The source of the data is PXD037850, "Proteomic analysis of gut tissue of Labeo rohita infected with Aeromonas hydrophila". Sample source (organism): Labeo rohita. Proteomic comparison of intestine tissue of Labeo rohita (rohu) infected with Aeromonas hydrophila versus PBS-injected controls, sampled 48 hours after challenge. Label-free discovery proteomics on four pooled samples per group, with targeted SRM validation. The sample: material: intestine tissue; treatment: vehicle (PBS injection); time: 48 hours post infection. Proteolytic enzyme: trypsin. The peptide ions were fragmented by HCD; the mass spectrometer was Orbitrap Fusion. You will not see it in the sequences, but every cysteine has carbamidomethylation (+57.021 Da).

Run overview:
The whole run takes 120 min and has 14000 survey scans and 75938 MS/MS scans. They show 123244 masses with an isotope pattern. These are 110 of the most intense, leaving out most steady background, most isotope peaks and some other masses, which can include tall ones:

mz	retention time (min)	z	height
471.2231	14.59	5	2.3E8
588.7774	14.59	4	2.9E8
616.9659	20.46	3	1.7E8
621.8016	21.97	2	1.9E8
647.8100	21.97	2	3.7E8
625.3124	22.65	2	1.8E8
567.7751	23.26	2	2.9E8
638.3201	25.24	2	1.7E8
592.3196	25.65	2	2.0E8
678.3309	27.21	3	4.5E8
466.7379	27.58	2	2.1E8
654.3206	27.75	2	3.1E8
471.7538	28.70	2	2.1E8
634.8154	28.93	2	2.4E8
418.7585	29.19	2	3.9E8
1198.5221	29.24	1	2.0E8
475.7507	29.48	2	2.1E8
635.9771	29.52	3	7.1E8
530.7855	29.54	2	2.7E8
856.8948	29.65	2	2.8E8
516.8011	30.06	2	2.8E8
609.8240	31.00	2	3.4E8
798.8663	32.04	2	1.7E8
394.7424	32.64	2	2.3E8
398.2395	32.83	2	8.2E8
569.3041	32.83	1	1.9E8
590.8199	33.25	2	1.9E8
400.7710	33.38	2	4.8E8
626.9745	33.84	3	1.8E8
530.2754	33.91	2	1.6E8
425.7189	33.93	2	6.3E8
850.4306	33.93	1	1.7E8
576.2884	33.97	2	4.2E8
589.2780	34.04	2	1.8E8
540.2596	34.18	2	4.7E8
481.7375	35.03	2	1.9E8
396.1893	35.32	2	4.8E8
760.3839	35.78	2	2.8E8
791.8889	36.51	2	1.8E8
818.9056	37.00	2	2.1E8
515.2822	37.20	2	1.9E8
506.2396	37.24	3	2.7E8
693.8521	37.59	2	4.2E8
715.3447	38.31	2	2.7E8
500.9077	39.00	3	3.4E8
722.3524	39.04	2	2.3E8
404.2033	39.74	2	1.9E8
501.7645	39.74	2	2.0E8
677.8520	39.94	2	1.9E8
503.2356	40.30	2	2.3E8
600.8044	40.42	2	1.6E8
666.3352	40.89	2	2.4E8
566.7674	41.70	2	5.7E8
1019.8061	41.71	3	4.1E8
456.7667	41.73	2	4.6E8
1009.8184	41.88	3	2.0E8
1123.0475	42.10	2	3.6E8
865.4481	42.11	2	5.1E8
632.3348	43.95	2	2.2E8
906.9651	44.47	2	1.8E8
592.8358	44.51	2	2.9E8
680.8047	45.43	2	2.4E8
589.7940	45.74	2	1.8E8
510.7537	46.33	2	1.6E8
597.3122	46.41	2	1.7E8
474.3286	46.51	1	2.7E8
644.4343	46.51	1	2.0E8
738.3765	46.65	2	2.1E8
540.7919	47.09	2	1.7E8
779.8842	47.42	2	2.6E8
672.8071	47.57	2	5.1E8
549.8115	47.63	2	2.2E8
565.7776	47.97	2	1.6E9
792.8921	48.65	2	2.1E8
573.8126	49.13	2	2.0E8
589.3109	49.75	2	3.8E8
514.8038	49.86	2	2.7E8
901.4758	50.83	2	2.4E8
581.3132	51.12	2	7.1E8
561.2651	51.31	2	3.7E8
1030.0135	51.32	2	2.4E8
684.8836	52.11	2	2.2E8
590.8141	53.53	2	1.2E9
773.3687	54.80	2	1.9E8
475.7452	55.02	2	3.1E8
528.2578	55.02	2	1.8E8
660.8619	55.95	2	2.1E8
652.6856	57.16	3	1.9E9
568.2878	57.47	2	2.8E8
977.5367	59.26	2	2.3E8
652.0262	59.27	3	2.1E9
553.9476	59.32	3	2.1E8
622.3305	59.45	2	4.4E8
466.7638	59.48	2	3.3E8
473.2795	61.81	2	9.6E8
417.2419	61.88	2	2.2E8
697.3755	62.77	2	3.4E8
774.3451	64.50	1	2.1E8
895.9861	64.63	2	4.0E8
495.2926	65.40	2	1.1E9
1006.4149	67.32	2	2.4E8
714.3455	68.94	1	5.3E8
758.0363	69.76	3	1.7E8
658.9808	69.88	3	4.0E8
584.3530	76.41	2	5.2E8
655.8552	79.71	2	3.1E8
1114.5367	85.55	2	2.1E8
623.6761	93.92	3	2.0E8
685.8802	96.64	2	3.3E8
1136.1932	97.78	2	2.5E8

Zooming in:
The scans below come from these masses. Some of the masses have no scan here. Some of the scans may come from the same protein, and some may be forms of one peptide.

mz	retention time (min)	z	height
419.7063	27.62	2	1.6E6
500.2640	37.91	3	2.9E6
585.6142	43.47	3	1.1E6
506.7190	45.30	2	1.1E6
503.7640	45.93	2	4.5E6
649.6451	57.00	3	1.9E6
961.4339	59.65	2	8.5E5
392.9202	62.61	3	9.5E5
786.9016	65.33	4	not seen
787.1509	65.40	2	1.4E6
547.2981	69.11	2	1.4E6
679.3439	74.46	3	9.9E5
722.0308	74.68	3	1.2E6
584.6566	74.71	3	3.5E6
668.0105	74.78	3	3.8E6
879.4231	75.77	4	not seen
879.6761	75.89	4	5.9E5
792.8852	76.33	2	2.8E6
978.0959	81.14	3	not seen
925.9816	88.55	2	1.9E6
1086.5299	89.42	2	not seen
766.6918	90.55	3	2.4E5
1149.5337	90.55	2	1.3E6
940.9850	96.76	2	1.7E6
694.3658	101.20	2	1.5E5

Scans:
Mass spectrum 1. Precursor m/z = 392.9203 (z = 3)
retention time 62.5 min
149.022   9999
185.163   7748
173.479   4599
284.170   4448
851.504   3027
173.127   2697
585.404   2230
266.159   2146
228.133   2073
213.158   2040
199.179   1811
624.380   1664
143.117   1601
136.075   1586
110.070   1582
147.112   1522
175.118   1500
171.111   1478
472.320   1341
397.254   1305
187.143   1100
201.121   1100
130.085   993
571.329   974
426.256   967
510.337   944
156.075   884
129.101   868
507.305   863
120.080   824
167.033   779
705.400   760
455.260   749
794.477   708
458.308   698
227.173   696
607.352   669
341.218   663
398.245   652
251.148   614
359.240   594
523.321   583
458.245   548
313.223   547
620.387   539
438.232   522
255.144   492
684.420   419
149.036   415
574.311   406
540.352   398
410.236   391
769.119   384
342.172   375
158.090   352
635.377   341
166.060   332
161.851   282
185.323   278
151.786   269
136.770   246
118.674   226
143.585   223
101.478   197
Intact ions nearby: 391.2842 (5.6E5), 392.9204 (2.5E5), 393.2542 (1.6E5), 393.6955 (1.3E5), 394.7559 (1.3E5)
ID: VILGGLNLIHK, 99%
Fragment annotation: H immonium (110.070); y1-18 (129.101); y1-17 (130.085); y1 (147.112); a2 (185.163); b2 (213.158); internal-LGG (228.133); y2-18 (266.159); y2 (284.170); internal-LNL (341.218); y3 (397.254); y8(2+) (426.256); b10-17(2+) (507.305); y4 (510.337); y5-17 (607.352); y5 (624.380); y7 (794.477); y8 (851.504)

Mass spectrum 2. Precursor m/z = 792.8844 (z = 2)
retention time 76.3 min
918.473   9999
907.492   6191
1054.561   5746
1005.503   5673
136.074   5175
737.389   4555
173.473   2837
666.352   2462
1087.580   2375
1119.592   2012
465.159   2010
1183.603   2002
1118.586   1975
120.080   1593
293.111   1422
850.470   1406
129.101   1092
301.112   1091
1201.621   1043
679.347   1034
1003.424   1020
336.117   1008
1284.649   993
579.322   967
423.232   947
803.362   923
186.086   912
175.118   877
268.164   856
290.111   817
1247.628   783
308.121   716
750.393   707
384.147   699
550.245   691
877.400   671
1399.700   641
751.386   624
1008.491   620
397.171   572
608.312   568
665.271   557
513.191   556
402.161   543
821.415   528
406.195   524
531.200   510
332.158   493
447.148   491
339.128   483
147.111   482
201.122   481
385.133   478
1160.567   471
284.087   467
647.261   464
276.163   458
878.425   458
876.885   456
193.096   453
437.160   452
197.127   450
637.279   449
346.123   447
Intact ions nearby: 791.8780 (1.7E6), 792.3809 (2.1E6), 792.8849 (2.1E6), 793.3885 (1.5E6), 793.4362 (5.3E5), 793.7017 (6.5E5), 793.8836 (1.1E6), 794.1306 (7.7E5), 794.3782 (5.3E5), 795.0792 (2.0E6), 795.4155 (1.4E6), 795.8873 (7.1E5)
ID: ANDTEFGLASGVFTR, 99%
Fragment annotation: F immonium (120.080); y1 (175.118); b2 (186.086); y2 (276.163); b3-17 (284.087); b3 (301.112); internal-DTE (346.123); b4-18 (384.147); b4-17 (385.133); b4 (402.161); y3 (423.232); b5-18 (513.191); b5 (531.200); y5 (579.322); y6 (666.352); y7 (737.389); y8 (850.470); y9 (907.492); y10 (1054.561); y11 (1183.603); y12 (1284.649)

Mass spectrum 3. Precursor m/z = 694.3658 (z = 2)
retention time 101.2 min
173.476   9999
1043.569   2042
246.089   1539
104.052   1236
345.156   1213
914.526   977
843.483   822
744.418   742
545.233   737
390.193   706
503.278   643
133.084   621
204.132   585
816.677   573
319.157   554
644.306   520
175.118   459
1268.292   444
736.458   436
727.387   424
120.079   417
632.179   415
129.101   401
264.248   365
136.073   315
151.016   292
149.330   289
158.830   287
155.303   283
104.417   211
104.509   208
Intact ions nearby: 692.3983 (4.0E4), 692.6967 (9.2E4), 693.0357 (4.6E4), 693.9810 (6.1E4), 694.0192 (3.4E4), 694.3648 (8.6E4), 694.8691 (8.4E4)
ID: [Carbamyl]-AMVEAVQLIADGK, 90%
Fragment annotation: M immonium (104.052); y1-18 (129.101); y2 (204.132); b2 (246.089); y3 (319.157); b3 (345.156); y4 (390.193); y5 (503.278); b5 (545.233); b6 (644.306); y7-17 (727.387); y7 (744.418); y8 (843.483); y9 (914.526); y10 (1043.569)

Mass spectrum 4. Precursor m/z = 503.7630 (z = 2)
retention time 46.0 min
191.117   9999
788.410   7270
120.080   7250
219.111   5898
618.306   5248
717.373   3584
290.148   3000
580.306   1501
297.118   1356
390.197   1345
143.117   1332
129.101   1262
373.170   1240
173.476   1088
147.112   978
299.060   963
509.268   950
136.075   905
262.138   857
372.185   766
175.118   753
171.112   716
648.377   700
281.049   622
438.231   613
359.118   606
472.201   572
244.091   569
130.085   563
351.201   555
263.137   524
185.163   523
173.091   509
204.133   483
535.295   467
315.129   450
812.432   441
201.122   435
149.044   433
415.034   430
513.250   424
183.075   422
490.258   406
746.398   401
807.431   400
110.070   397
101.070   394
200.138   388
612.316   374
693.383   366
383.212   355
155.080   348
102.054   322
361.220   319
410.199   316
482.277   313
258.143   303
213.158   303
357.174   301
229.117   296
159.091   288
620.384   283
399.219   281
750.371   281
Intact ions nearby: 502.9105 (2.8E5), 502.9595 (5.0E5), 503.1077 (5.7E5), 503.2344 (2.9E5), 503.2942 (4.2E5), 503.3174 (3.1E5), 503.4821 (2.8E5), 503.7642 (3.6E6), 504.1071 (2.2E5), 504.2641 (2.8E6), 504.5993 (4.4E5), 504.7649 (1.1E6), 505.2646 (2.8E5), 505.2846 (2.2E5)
ID: AFAVIDQDK, 99%
Fragment annotation: Q immonium (101.070); F immonium (120.080); y1-18 (129.101); y1-17 (130.085); internal-AV-28 (143.117); y1 (147.112); internal-AV (171.112); internal-VI-28 (185.163); a2 (191.117); internal-ID-28 (201.122); internal-VI (213.158); b2 (219.111); internal-ID (229.117); internal-DQ (244.091); y2 (262.138); b3 (290.148); internal-IDQ (357.174); internal-DQD (359.118); y3-18 (372.185); y3-17 (373.170); y3 (390.197); internal-AVID (399.219); internal-IDQD (472.201); y5 (618.306); y6 (717.373); y7 (788.410)

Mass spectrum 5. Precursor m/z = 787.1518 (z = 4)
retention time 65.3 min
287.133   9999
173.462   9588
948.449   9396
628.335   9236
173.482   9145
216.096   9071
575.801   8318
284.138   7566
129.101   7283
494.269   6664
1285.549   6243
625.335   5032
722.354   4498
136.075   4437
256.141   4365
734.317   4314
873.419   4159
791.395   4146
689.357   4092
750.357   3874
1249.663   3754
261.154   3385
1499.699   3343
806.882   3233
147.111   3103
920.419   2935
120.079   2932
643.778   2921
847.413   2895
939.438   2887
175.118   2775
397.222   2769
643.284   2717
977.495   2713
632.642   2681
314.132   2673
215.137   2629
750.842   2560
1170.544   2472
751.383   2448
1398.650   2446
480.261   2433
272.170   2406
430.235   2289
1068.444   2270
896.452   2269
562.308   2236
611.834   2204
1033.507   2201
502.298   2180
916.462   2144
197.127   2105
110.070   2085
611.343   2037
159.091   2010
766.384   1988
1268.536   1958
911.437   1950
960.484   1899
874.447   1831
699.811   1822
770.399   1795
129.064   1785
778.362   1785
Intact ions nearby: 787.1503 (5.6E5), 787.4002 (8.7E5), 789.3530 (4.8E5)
ID: TNALKPPHQYVPWITIN[Deamidated]GEHTEDLQNK selected as M+1, 90%
Fragment annotation: H immonium (110.070); y1-18 (129.101); Y immonium (136.075); y1 (147.111); W immonium (159.091); internal-VP (197.127); internal-IT (215.137); b2 (216.096); b5-17(2+) (256.141); y2 (261.154); internal-PW (284.138); b3 (287.133); internal-PWI (397.222); b8(2+) (430.235); b9(2+) (494.269); y4 (502.298); b10(2+) (575.801); b11(2+) (625.335); y16(3+) (632.642); y11(2+) (643.284); internal-PPHQYV (722.354); y13(2+) (750.357); y14(2+) (806.882); y7 (847.413); y16-18(2+) (939.438); y16(2+) (948.449); y10 (1170.544); b11 (1249.663); y11-17 (1268.536); y11 (1285.549); y12 (1398.650); y13 (1499.699)

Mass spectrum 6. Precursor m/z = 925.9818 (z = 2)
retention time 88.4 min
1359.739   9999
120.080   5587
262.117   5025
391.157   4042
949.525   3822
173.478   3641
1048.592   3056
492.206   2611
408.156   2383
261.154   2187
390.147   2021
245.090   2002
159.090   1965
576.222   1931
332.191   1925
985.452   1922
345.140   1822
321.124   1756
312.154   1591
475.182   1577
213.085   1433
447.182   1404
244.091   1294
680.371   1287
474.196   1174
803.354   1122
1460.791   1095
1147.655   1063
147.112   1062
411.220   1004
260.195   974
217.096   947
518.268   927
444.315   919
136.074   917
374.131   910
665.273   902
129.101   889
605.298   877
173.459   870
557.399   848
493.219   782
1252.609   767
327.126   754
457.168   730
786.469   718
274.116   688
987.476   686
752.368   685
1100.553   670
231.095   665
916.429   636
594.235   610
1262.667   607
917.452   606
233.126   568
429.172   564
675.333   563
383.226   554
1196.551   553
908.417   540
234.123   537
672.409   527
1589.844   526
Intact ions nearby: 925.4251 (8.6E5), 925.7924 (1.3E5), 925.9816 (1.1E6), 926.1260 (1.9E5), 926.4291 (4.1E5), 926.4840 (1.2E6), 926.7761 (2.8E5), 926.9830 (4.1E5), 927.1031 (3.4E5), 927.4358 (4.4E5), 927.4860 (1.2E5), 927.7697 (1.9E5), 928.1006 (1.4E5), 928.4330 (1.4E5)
ID: FNETPDVVYNDIALLK, 99%
Fragment annotation: F immonium (120.080); y1-18 (129.101); Y immonium (136.074); y1 (147.112); internal-PD (213.085); internal-ET (231.095); a2 (234.123); internal-NE (244.091); b2-17 (245.090); y2 (260.195); b2 (262.117); internal-PDV (312.154); internal-NET-18 (327.126); internal-NET (345.140); b3-17 (374.131); b3 (391.157); internal-PDVV (411.220); y4 (444.315); b4-18 (474.196); b4-17 (475.182); b4 (492.206); y5 (557.399); y12(2+) (680.371); y7 (786.469); b7 (803.354); parent-17(2+) (917.452); y8 (949.525); y9 (1048.592); y10 (1147.655); y12 (1359.739); y13 (1460.791); y14 (1589.844)

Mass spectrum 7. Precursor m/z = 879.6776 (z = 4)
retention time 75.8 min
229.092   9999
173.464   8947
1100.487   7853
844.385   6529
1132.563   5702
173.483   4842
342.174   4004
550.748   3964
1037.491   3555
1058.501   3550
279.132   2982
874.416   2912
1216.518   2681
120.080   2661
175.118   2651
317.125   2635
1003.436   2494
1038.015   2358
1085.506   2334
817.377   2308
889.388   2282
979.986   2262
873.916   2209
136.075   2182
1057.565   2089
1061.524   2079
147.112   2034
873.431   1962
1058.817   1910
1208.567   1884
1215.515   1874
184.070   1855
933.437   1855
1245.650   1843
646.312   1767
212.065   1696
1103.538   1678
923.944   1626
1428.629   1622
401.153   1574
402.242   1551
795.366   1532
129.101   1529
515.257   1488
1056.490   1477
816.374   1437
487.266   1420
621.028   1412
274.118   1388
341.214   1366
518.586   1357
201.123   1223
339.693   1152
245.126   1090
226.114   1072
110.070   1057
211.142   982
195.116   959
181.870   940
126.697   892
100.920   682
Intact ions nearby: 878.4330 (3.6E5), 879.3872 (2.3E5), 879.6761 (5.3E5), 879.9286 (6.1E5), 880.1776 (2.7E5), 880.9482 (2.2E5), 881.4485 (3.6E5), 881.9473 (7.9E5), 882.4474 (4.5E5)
ID: NNITGPIAGHVGDGNFHCLIVLDPNDQDEVQR selected as M+1, 85%; or something else, 15%
Fragment annotation: H immonium (110.070); F immonium (120.080); y1 (175.118); b2-17 (212.065); b2 (229.092); b3 (342.174); y3 (402.242); y9(2+) (550.748); y5 (646.312); y20(3+) (795.366); y7 (889.388); y8 (1003.436); y29(3+) (1058.501); y9 (1100.487); y10 (1215.515); y10 13C (1216.518)

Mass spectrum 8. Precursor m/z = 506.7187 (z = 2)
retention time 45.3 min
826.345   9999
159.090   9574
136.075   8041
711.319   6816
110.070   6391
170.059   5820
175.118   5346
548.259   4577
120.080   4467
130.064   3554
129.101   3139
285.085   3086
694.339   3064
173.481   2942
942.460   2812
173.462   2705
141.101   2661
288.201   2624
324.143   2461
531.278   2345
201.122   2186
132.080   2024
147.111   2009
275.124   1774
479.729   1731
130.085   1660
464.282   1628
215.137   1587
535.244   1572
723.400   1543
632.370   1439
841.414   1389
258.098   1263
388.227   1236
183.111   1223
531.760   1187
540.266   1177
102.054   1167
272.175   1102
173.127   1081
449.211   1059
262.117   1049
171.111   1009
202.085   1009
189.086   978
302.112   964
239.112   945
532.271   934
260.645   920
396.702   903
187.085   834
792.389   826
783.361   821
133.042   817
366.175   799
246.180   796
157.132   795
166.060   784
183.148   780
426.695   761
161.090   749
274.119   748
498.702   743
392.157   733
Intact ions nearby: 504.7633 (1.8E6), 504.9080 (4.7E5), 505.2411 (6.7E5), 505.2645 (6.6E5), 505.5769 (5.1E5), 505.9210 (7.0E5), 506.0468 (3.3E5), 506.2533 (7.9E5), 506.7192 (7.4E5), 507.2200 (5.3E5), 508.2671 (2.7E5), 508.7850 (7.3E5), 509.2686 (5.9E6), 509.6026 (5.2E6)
ID: WDYCNVR, 99%
Fragment annotation: C(cam) immonium (133.042); Y immonium (136.075); W immonium (159.090); y1 (175.118); a2 (274.119); b2 (302.112); y3 (388.227); y4 (548.259); y5 (711.319); y6 (826.345)

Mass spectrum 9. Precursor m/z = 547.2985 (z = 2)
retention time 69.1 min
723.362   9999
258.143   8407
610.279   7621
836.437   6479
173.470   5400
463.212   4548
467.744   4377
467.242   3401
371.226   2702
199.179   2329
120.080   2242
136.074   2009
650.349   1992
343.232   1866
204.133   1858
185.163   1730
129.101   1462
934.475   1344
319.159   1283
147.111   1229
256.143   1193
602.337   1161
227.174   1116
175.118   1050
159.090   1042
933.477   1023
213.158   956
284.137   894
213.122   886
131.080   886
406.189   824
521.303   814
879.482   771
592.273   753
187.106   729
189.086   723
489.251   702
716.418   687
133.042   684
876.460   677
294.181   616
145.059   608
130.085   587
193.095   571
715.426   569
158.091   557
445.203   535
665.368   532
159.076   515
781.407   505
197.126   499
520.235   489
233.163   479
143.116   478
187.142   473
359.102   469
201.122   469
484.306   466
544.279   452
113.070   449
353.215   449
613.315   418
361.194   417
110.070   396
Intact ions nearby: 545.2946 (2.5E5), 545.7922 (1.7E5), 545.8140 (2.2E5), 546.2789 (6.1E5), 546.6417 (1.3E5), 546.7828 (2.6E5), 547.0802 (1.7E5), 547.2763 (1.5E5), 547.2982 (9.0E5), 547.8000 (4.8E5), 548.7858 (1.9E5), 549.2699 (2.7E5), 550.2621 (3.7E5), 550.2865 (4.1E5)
ID: SGLILFGSDGK, 99%
Fragment annotation: F immonium (120.080); y1-18 (129.101); y1-17 (130.085); b2 (145.059); y1 (147.111); y2-17 (187.106); internal-LI-28 (199.179); y2 (204.133); internal-LI (227.174); b3 (258.143); y3 (319.159); a4 (343.232); b4-18 (353.215); b4 (371.226); y4 (406.189); y5-18 (445.203); y5 (463.212); b5 (484.306); y6-18 (592.273); y6 (610.279); y7 (723.362); y8 (836.437)

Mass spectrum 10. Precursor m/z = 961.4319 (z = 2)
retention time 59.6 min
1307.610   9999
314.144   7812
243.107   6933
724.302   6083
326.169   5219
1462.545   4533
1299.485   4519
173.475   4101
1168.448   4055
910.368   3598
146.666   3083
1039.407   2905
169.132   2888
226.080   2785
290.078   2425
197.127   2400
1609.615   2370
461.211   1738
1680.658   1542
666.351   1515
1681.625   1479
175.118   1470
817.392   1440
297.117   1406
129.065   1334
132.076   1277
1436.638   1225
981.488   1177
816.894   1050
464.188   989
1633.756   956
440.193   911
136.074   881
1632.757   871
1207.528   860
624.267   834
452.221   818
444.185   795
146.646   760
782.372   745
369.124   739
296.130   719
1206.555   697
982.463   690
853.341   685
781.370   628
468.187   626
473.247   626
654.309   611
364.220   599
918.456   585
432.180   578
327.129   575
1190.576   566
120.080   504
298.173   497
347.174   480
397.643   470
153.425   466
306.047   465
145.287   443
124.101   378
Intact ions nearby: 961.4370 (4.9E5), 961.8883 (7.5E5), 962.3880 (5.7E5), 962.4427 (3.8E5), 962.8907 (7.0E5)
ID: ECPVEPNDTVDTLYNR, 99%
Fragment annotation: Y immonium (136.074); y1 (175.118); b2 (290.078); internal-PVE (326.169); internal-PND (327.129); b3-18 (369.124); y3 (452.221); b4-18 (468.187); y11(2+) (654.309); y5 (666.351); y6 (781.370); y14(2+) (816.894); y14(2+) 13C (817.392); y8 (981.488); y11 (1307.610); y12 (1436.638); y14 (1632.757); y14 13C (1633.756)
Likely interfering peptide: NQAFYMEEGEPYCER/2 at m/z 961.89, with b2 (243.107); b3 (314.144); b4 (461.211); y3 (464.188); b5 (624.267); y5 (724.302); y6 (853.341); y7 (910.368); y8 (1039.407); y9 (1168.448); y10 (1299.485); y11 (1462.545); y12 (1609.615); y13 (1680.658)

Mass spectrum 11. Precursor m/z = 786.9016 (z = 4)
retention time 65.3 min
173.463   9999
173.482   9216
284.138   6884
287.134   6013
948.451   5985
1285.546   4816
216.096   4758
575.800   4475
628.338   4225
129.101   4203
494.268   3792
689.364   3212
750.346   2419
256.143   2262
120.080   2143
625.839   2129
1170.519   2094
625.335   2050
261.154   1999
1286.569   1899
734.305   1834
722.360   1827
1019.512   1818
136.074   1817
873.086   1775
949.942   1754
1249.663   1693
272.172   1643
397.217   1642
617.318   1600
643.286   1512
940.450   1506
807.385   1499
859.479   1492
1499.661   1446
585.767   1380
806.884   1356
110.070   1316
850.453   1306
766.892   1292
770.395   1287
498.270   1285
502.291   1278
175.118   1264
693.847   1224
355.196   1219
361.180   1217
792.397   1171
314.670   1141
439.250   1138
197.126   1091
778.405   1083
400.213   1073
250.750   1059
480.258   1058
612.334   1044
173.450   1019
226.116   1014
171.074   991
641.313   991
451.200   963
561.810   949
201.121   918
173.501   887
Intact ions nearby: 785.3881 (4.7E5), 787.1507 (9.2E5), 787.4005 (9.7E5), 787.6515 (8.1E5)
ID: TNALKPPHQYVPWITIN[Deamidated]GEHTEDLQNK, 99%
Fragment annotation: H immonium (110.070); y1-18 (129.101); Y immonium (136.074); internal-VP (197.126); b2 (216.096); b5-17(2+) (256.143); y2 (261.154); internal-PW (284.138); b3 (287.134); internal-PWI (397.217); b4 (400.213); b9(2+) (494.268); internal-PWIT (498.270); y4 (502.291); b10(2+) (575.800); y10(2+) (585.767); y5 (617.318); b11(2+) (625.335); b11(2+) 13C (625.839); y11(2+) (643.286); internal-PPHQYV (722.360); y13(2+) (750.346); b13(2+) (766.892); y14(2+) (806.884); y14(2+) 13C (807.385); b8 (859.479); y22(3+) (873.086); y16(2+) (948.451); y10 (1170.519); b11 (1249.663); y11 (1285.546); y13 (1499.661)

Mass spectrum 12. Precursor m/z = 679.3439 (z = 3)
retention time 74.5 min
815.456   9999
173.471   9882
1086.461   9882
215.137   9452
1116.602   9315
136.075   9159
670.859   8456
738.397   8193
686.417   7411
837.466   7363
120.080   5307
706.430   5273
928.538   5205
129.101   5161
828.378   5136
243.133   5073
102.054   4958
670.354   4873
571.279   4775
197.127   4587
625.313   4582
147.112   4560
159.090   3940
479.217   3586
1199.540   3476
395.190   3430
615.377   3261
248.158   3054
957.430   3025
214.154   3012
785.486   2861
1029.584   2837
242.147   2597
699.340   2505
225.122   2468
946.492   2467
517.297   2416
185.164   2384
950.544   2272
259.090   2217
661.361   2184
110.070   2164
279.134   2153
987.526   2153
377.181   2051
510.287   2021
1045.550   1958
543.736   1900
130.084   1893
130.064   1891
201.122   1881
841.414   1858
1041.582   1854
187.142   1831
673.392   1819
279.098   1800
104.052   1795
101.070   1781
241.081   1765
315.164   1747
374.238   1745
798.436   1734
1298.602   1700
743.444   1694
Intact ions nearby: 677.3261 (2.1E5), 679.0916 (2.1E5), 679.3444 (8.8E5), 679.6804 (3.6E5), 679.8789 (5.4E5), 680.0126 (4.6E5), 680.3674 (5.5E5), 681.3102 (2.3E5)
ID: LRGEDQEEELVIDYVTK, 99%
Fragment annotation: Q immonium (101.070); E immonium (102.054); y1-18 (129.101); y1-17 (130.084); Y immonium (136.075); y1 (147.112); y2 (248.158); b8(2+) (479.217); y4 (510.287); b9(2+) (543.736); b5 (571.279); y5 (625.313); b6 (699.340); y6 (738.397); b7 (828.378); y7 (837.466); y8 (950.544); b8 (957.430); b9 (1086.461); b10 (1199.540); b11 (1298.602)
Likely interfering peptide: ELSTLEALQNLK/2 at m/z 679.88, with b2 (243.133); y3 (374.238); y5 (615.377); y6 (686.417); y7 (815.456); y8 (928.538); y9 (1029.584)

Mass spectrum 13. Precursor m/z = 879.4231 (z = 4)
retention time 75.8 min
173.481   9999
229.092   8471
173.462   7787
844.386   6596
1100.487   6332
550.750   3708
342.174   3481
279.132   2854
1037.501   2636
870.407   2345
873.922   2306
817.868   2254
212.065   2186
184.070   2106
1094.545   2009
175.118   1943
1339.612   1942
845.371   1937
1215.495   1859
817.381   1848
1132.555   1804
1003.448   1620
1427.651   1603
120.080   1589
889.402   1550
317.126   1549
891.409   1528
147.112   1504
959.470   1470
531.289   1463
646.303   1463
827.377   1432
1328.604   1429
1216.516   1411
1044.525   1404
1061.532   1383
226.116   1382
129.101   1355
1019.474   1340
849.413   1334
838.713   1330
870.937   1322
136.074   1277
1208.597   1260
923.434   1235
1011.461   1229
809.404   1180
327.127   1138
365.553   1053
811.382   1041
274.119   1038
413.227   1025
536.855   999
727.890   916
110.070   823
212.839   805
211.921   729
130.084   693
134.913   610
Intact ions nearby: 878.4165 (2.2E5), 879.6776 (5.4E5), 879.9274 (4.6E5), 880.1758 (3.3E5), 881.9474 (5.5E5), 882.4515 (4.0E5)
ID: NNITGPIAGHVGDGNFHCLIVLDPNDQDEVQR, 90%
Fragment annotation: H immonium (110.070); F immonium (120.080); y1 (175.118); b2-17 (212.065); b2 (229.092); internal-DPN (327.127); b3 (342.174); y4 (531.289); y9(2+) (550.750); y5 (646.303); y7 (889.402); y8 (1003.448); b20(2+) (1044.525); y9 (1100.487); y10 (1215.495); y11 (1328.604); y12 (1427.651)

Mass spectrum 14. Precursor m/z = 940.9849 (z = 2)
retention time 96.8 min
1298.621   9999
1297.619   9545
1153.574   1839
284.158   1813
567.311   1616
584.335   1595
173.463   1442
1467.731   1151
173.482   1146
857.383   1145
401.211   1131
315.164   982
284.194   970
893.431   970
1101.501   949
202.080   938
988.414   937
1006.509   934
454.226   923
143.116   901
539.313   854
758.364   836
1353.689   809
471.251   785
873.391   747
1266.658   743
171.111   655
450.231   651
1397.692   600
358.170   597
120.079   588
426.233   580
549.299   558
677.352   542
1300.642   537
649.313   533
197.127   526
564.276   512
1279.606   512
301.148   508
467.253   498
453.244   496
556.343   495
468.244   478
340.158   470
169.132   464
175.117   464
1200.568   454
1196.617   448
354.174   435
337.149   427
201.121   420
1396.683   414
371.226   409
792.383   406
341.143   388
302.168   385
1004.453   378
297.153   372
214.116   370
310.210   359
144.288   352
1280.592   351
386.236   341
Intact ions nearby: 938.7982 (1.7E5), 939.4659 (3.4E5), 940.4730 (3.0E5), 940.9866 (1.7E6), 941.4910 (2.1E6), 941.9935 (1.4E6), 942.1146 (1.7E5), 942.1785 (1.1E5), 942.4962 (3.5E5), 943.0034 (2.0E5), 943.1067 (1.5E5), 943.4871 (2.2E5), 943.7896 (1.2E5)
ID: GILSNVPVIDDTTDFFK, 99%
Fragment annotation: F immonium (120.079); a2 (143.116); b2 (171.111); b3 (284.194); internal-LSN-18 (297.153); internal-SNV (301.148); internal-PVI (310.210); internal-LSN (315.164); b4 (371.226); b5-18 (467.253); b5-17 (468.244); a6 (556.343); b6-17 (567.311); b6 (584.335); y11(2+) (649.313); y6 (758.364); y7 (873.391); y8 (988.414); y9 (1101.501); y10 (1200.568); y11-18 (1279.606); y11-17 (1280.592); y11 (1297.619); y11 13C (1298.621); y12 (1396.683); y12 13C (1397.692)
Likely interfering peptide: STLINSLFLTDLYPER/2 at m/z 941.50, with y1 (175.117); b3 (302.168); y3 (401.211); y4 (564.276); y5 (677.352); y6 (792.383); y7 (893.431); y8 (1006.509); y9 (1153.574); y10 (1266.658); y11 (1353.689); y12 (1467.731)

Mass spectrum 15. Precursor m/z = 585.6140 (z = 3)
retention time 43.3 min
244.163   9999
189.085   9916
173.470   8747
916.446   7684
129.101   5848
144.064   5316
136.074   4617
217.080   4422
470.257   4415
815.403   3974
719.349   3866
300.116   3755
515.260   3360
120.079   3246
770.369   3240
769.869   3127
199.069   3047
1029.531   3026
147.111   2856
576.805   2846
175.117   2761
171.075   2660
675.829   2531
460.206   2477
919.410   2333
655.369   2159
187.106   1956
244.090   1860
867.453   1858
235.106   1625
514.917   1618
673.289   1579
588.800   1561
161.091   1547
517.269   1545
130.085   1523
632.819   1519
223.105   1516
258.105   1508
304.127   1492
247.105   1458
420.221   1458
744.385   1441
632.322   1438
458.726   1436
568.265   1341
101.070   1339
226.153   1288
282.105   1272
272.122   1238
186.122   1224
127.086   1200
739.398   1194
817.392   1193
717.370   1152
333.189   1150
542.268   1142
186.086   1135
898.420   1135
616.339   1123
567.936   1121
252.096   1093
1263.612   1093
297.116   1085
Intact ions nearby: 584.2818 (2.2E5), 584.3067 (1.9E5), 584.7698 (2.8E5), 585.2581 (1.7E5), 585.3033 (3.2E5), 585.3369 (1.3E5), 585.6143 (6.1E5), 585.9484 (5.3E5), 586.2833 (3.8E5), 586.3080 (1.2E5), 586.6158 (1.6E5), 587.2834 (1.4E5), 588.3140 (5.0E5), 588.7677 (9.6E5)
ID: DTTSSSFLTCGKPEPK, 99%
Fragment annotation: F immonium (120.079); y1-18 (129.101); y1-17 (130.085); y1 (147.111); internal-GK (186.122); y3(2+) (187.106); a2 (189.085); b2-18 (199.069); b2 (217.080); y2-18 (226.153); internal-SF (235.106); y2 (244.163); b3-18 (300.116); y8(2+) (458.726); y4 (470.257); y10(2+) (588.800); y11(2+) (632.322); y11(2+) 13C (632.819); y6 (655.369); y12(2+) (675.829); y13(2+) (719.349); y14(2+) (769.869); y14(2+) 13C (770.369); y7 (815.403); y8 (916.446); y9 (1029.531)

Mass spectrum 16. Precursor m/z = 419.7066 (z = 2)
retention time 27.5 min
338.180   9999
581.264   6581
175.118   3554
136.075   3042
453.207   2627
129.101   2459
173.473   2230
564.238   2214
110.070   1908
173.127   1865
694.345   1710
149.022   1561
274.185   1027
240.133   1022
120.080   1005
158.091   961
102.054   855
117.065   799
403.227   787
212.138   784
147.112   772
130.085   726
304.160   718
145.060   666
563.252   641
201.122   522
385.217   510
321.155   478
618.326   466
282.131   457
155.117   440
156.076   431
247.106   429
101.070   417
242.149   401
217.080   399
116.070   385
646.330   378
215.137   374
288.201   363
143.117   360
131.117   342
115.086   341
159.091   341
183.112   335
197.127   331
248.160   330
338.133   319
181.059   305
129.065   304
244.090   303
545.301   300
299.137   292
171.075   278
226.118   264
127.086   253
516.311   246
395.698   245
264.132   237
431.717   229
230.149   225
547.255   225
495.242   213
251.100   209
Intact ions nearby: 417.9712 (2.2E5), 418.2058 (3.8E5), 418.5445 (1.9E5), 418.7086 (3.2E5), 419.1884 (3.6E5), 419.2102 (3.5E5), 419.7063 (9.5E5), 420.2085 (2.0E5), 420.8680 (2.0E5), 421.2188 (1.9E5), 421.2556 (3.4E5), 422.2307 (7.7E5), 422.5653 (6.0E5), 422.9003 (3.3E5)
ID: GSIQDYR, 95%
Fragment annotation: Q immonium (101.070); a2 (117.065); Y immonium (136.075); b2 (145.060); y1-17 (158.091); internal-SI-28 (173.127); y1 (175.118); internal-SI-18 (183.112); internal-SI (201.122); a3 (230.149); b3-18 (240.133); internal-IQ (242.149); internal-QD (244.090); y4-18(2+) (282.131); y2-17 (321.155); y2 (338.180); y3 (453.207); y4-18 (563.252); y4-17 (564.238); y4 (581.264); y5 (694.345)

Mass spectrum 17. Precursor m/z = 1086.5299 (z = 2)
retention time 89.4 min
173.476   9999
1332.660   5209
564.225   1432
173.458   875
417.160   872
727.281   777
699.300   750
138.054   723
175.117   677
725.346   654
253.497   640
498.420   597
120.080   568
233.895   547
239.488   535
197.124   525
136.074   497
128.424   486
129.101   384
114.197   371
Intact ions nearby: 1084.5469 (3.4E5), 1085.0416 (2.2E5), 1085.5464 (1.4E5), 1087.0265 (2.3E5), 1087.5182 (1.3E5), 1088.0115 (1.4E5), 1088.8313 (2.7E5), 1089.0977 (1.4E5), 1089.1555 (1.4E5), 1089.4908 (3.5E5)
ID: DSDVFYIPTSGLSGENLTTR, 90%
Fragment annotation: F immonium (120.080); Y immonium (136.074); y1 (175.117); b4 (417.160); b5 (564.225); b6 (727.281); y13 (1332.660)

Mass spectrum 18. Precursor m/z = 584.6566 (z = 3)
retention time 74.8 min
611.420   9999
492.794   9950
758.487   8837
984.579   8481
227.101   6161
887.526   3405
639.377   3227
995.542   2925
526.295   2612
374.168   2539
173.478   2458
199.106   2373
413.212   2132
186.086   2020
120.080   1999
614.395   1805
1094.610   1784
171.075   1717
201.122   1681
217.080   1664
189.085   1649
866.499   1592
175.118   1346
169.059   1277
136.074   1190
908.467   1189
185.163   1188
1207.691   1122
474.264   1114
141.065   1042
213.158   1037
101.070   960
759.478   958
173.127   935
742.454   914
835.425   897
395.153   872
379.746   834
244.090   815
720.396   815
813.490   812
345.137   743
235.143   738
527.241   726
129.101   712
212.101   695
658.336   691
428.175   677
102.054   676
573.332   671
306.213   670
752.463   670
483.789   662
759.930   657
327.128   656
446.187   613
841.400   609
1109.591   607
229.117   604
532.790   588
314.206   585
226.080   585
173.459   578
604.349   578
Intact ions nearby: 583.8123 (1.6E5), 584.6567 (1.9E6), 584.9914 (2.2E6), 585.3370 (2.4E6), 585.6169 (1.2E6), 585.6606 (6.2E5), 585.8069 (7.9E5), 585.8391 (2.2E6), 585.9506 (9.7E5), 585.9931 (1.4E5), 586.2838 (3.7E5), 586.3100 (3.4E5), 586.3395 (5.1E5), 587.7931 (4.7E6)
ID: TDQTVLVENIILHEK, 99%
Fragment annotation: Q immonium (101.070); E immonium (102.054); y1-18 (129.101); a2 (189.085); b2 (217.080); internal-TVL (314.206); b3-18 (327.128); b3 (345.137); y3 (413.212); b4-18 (428.175); b4 (446.187); y4 (526.295); b5-18 (527.241); y10(2+) (604.349); y5 (639.377); b6 (658.336); y6 (752.463); y13-17(2+) (759.930); y7 (866.499); y8 (995.542); y9 (1094.610); y10 (1207.691)
Likely interfering peptide: NKDQGTFEDFVEGLR/3 at m/z 585.62, with y1 (175.118); y4 (474.264); y5 (573.332); y6 (720.396); y7 (835.425)

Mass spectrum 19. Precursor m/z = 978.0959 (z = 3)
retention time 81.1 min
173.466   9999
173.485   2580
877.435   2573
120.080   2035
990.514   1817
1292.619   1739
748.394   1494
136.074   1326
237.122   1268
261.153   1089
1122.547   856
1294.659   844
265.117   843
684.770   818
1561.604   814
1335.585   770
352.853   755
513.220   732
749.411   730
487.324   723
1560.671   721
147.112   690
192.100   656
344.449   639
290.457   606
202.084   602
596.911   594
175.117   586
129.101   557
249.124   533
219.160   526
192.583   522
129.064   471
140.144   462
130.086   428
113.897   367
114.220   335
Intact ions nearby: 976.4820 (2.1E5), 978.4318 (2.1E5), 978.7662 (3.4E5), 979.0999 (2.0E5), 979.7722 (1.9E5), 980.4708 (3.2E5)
ID: YTFTCQHGENECLGNMIETCLLNK, 90%
Fragment annotation: F immonium (120.080); y1-18 (129.101); y1-17 (130.086); Y immonium (136.074); y1 (147.112); a2 (237.122); y2 (261.153); b2 (265.117); y4 (487.324); y6 (748.394); y7 (877.435); y8 (990.514); y11 (1292.619)

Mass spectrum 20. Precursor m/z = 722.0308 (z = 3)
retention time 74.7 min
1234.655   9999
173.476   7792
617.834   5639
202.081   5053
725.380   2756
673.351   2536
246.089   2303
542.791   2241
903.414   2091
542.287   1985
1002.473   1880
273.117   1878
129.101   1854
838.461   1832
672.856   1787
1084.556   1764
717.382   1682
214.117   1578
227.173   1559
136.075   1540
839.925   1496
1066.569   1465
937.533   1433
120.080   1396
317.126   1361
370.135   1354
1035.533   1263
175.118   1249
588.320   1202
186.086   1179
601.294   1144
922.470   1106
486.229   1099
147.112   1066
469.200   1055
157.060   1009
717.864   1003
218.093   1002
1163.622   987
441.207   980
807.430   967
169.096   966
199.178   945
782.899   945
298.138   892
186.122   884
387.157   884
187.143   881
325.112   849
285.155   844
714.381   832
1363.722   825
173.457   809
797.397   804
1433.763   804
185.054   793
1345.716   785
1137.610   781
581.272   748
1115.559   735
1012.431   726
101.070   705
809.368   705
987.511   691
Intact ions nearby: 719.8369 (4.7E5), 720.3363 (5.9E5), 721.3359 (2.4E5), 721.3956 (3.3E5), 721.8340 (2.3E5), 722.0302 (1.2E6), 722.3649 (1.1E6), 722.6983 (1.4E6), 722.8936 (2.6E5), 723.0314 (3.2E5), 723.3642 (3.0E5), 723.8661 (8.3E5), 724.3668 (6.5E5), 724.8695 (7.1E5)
ID: SNANVNMAQPAEVIHNWIR, 99%
Fragment annotation: Q immonium (101.070); internal-PA (169.096); y1 (175.118); b2-17 (185.054); internal-NA (186.086); internal-NV-28 (186.122); b2 (202.081); internal-NV (214.117); internal-NM-28 (218.093); internal-NM (246.089); b3 (273.117); internal-ANV (285.155); internal-PAE (298.138); internal-NMA (317.126); b4-17 (370.135); b4 (387.157); b5-17 (469.200); b5 (486.229); y4 (588.320); y10(2+) (617.834); y11-18(2+) (672.856); y11-17(2+) (673.351); y12(2+) (717.382); y5 (725.380); y13(2+) (782.899); y6 (838.461); y14(2+) (839.925); y7 (937.533); y8 (1066.569); y9 (1137.610); y10 (1234.655); y12 (1433.763)

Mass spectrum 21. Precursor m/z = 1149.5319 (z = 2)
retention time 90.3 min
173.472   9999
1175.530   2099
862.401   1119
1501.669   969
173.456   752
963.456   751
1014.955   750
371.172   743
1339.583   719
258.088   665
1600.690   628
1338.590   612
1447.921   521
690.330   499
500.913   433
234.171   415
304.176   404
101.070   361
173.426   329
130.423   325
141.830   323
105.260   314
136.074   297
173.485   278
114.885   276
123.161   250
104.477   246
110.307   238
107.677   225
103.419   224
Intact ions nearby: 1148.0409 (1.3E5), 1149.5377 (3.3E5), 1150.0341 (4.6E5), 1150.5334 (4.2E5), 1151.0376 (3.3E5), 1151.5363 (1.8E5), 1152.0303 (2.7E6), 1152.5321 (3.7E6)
ID: AAQPCLGVYYPDTPWDSVMK, 90%
Fragment annotation: Q immonium (101.070); Y immonium (136.074); internal-PCL (371.172); y7 (862.401); y8 (963.456); y10 (1175.530); y11 (1338.590); y11 13C (1339.583); y12 (1501.669); y13 (1600.690)

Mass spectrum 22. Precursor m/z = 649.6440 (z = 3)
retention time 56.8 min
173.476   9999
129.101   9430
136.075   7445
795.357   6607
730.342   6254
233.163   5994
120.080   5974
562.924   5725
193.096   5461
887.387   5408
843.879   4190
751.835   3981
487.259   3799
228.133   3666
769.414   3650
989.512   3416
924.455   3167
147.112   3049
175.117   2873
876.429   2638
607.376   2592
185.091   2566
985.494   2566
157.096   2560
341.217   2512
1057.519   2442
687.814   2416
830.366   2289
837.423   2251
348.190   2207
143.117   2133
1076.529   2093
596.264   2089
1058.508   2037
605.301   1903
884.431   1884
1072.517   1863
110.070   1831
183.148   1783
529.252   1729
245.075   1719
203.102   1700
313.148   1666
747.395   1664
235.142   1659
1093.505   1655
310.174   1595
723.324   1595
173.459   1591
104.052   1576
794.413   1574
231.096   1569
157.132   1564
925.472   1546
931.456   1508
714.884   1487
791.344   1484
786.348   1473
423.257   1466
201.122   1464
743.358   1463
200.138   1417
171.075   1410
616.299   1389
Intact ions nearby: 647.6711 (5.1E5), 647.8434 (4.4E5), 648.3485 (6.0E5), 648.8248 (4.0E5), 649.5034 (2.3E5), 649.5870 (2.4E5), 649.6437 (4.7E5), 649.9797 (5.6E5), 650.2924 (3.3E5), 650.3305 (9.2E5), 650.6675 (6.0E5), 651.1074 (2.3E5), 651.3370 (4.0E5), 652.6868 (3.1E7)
ID: IFPSGASTEGLGPHNFCR, 99%
Fragment annotation: H immonium (110.070); F immonium (120.080); y1 (175.117); internal-GLG (228.133); a2 (233.163); internal-PSGA (313.148); y9(2+) (529.252); y16(3+) (562.924); y4 (596.264); y12(2+) (687.814); y13(2+) (723.324); b8-18 (743.358); y14(2+) (751.835); y15-18(2+) (786.348); y15(2+) (795.357); y6 (830.366); y16(2+) (843.879); y7 (887.387); y9 (1057.519)

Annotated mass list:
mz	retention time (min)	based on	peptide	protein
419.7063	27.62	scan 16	GSIQDYR	trypsin (A0ABQ8M4C8)
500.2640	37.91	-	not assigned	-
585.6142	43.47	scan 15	DTTSSSFLTCGKPEPK	trypsin (A0ABQ8M4C8)
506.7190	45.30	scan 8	WDYCNVR	trypsin (A0ABQ8M4C8)
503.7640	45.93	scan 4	AFAVIDQDK	Parvalbumin (A0ABQ8M9M2)
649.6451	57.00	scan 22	IFPSGASTEGLGPHNFCR	trypsin (A0ABQ8M4C8)
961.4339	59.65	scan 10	ECPVEPNDTVDTLYNR	formyltetrahydrofolate dehydrogenase (A0ABQ8MRQ3)
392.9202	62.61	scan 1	VILGGLNLIHK	trypsin (A0ABQ8M4C8)
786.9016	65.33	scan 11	TNALKPPHQYVPWITIN[Deamidated]GEHTEDLQNK	Gamma-interferon-inducible lysosomal thiol reductase (A0A498P4Y1)
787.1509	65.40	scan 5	TNALKPPHQYVPWITIN[Deamidated]GEHTEDLQNK selected as M+1	Gamma-interferon-inducible lysosomal thiol reductase (A0A498P4Y1)
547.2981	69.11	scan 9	SGLILFGSDGK	formyltetrahydrofolate dehydrogenase (A0ABQ8MRQ3)
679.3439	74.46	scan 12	LRGEDQEEELVIDYVTK	formyltetrahydrofolate dehydrogenase (A0ABQ8MRQ3)
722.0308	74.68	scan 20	SNANVNMAQPAEVIHNWIR	formyltetrahydrofolate dehydrogenase (A0ABQ8MRQ3)
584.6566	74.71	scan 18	TDQTVLVENIILHEK	trypsin (A0ABQ8M4C8)
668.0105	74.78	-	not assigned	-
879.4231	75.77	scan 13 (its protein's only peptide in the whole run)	NNITGPIAGHVGDGNFHCLIVLDPNDQDEVQR	Probable D-lactate dehydrogenase, mitochondrial (A0A498MUN0) (rests on one peptide)
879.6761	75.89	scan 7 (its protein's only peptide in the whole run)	NNITGPIAGHVGDGNFHCLIVLDPNDQDEVQR selected as M+1	Probable D-lactate dehydrogenase, mitochondrial (A0A498MUN0) (rests on one peptide)
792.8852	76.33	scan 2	ANDTEFGLASGVFTR	formyltetrahydrofolate dehydrogenase (A0ABQ8MRQ3)
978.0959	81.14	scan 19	YTFTCQHGENECLGNMIETCLLNK	Gamma-interferon-inducible lysosomal thiol reductase (A0A498P4Y1)
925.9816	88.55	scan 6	FNETPDVVYNDIALLK	trypsin (A0ABQ8M4C8)
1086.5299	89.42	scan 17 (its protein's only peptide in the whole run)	DSDVFYIPTSGLSGENLTTR	2-aminomuconic semialdehyde dehydrogenase (A0A498MLX6) (rests on one peptide)
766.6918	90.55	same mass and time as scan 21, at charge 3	AAQPCLGVYYPDTPWDSVMK	Gamma-interferon-inducible lysosomal thiol reductase (A0A498P4Y1)
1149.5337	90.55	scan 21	AAQPCLGVYYPDTPWDSVMK	Gamma-interferon-inducible lysosomal thiol reductase (A0A498P4Y1)
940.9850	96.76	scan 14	GILSNVPVIDDTTDFFK	formyltetrahydrofolate dehydrogenase (A0ABQ8MRQ3)
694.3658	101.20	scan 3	[Carbamyl]-AMVEAVQLIADGK	formyltetrahydrofolate dehydrogenase (A0ABQ8MRQ3)

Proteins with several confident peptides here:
- Scans 1, 6, 8, 15, 16, 18 and 22: 7 peptides of trypsin (H4Q32_009132, A0ABQ8M4C8). These scans cover residues 292-309, 329-335, 418-433, 462-468, 496-506 and 509-539 of its 683 residues.
- Scans 2, 3, 9, 10, 12, 14 and 20: 7 peptides of formyltetrahydrofolate dehydrogenase (H4Q32_021830, A0ABQ8MRQ3). These scans cover residues 193-208, 217-229, 249-267, 316-326, 374-390, 436-452 and 868-882 of its 943 residues.
- Scans 5, 11, 19 and 21: 3 peptides of Gamma-interferon-inducible lysosomal thiol reductase (ROHU_000626, A0A498P4Y1). These scans cover residues 728-751, 772-791 and 809-835 of its 870 residues.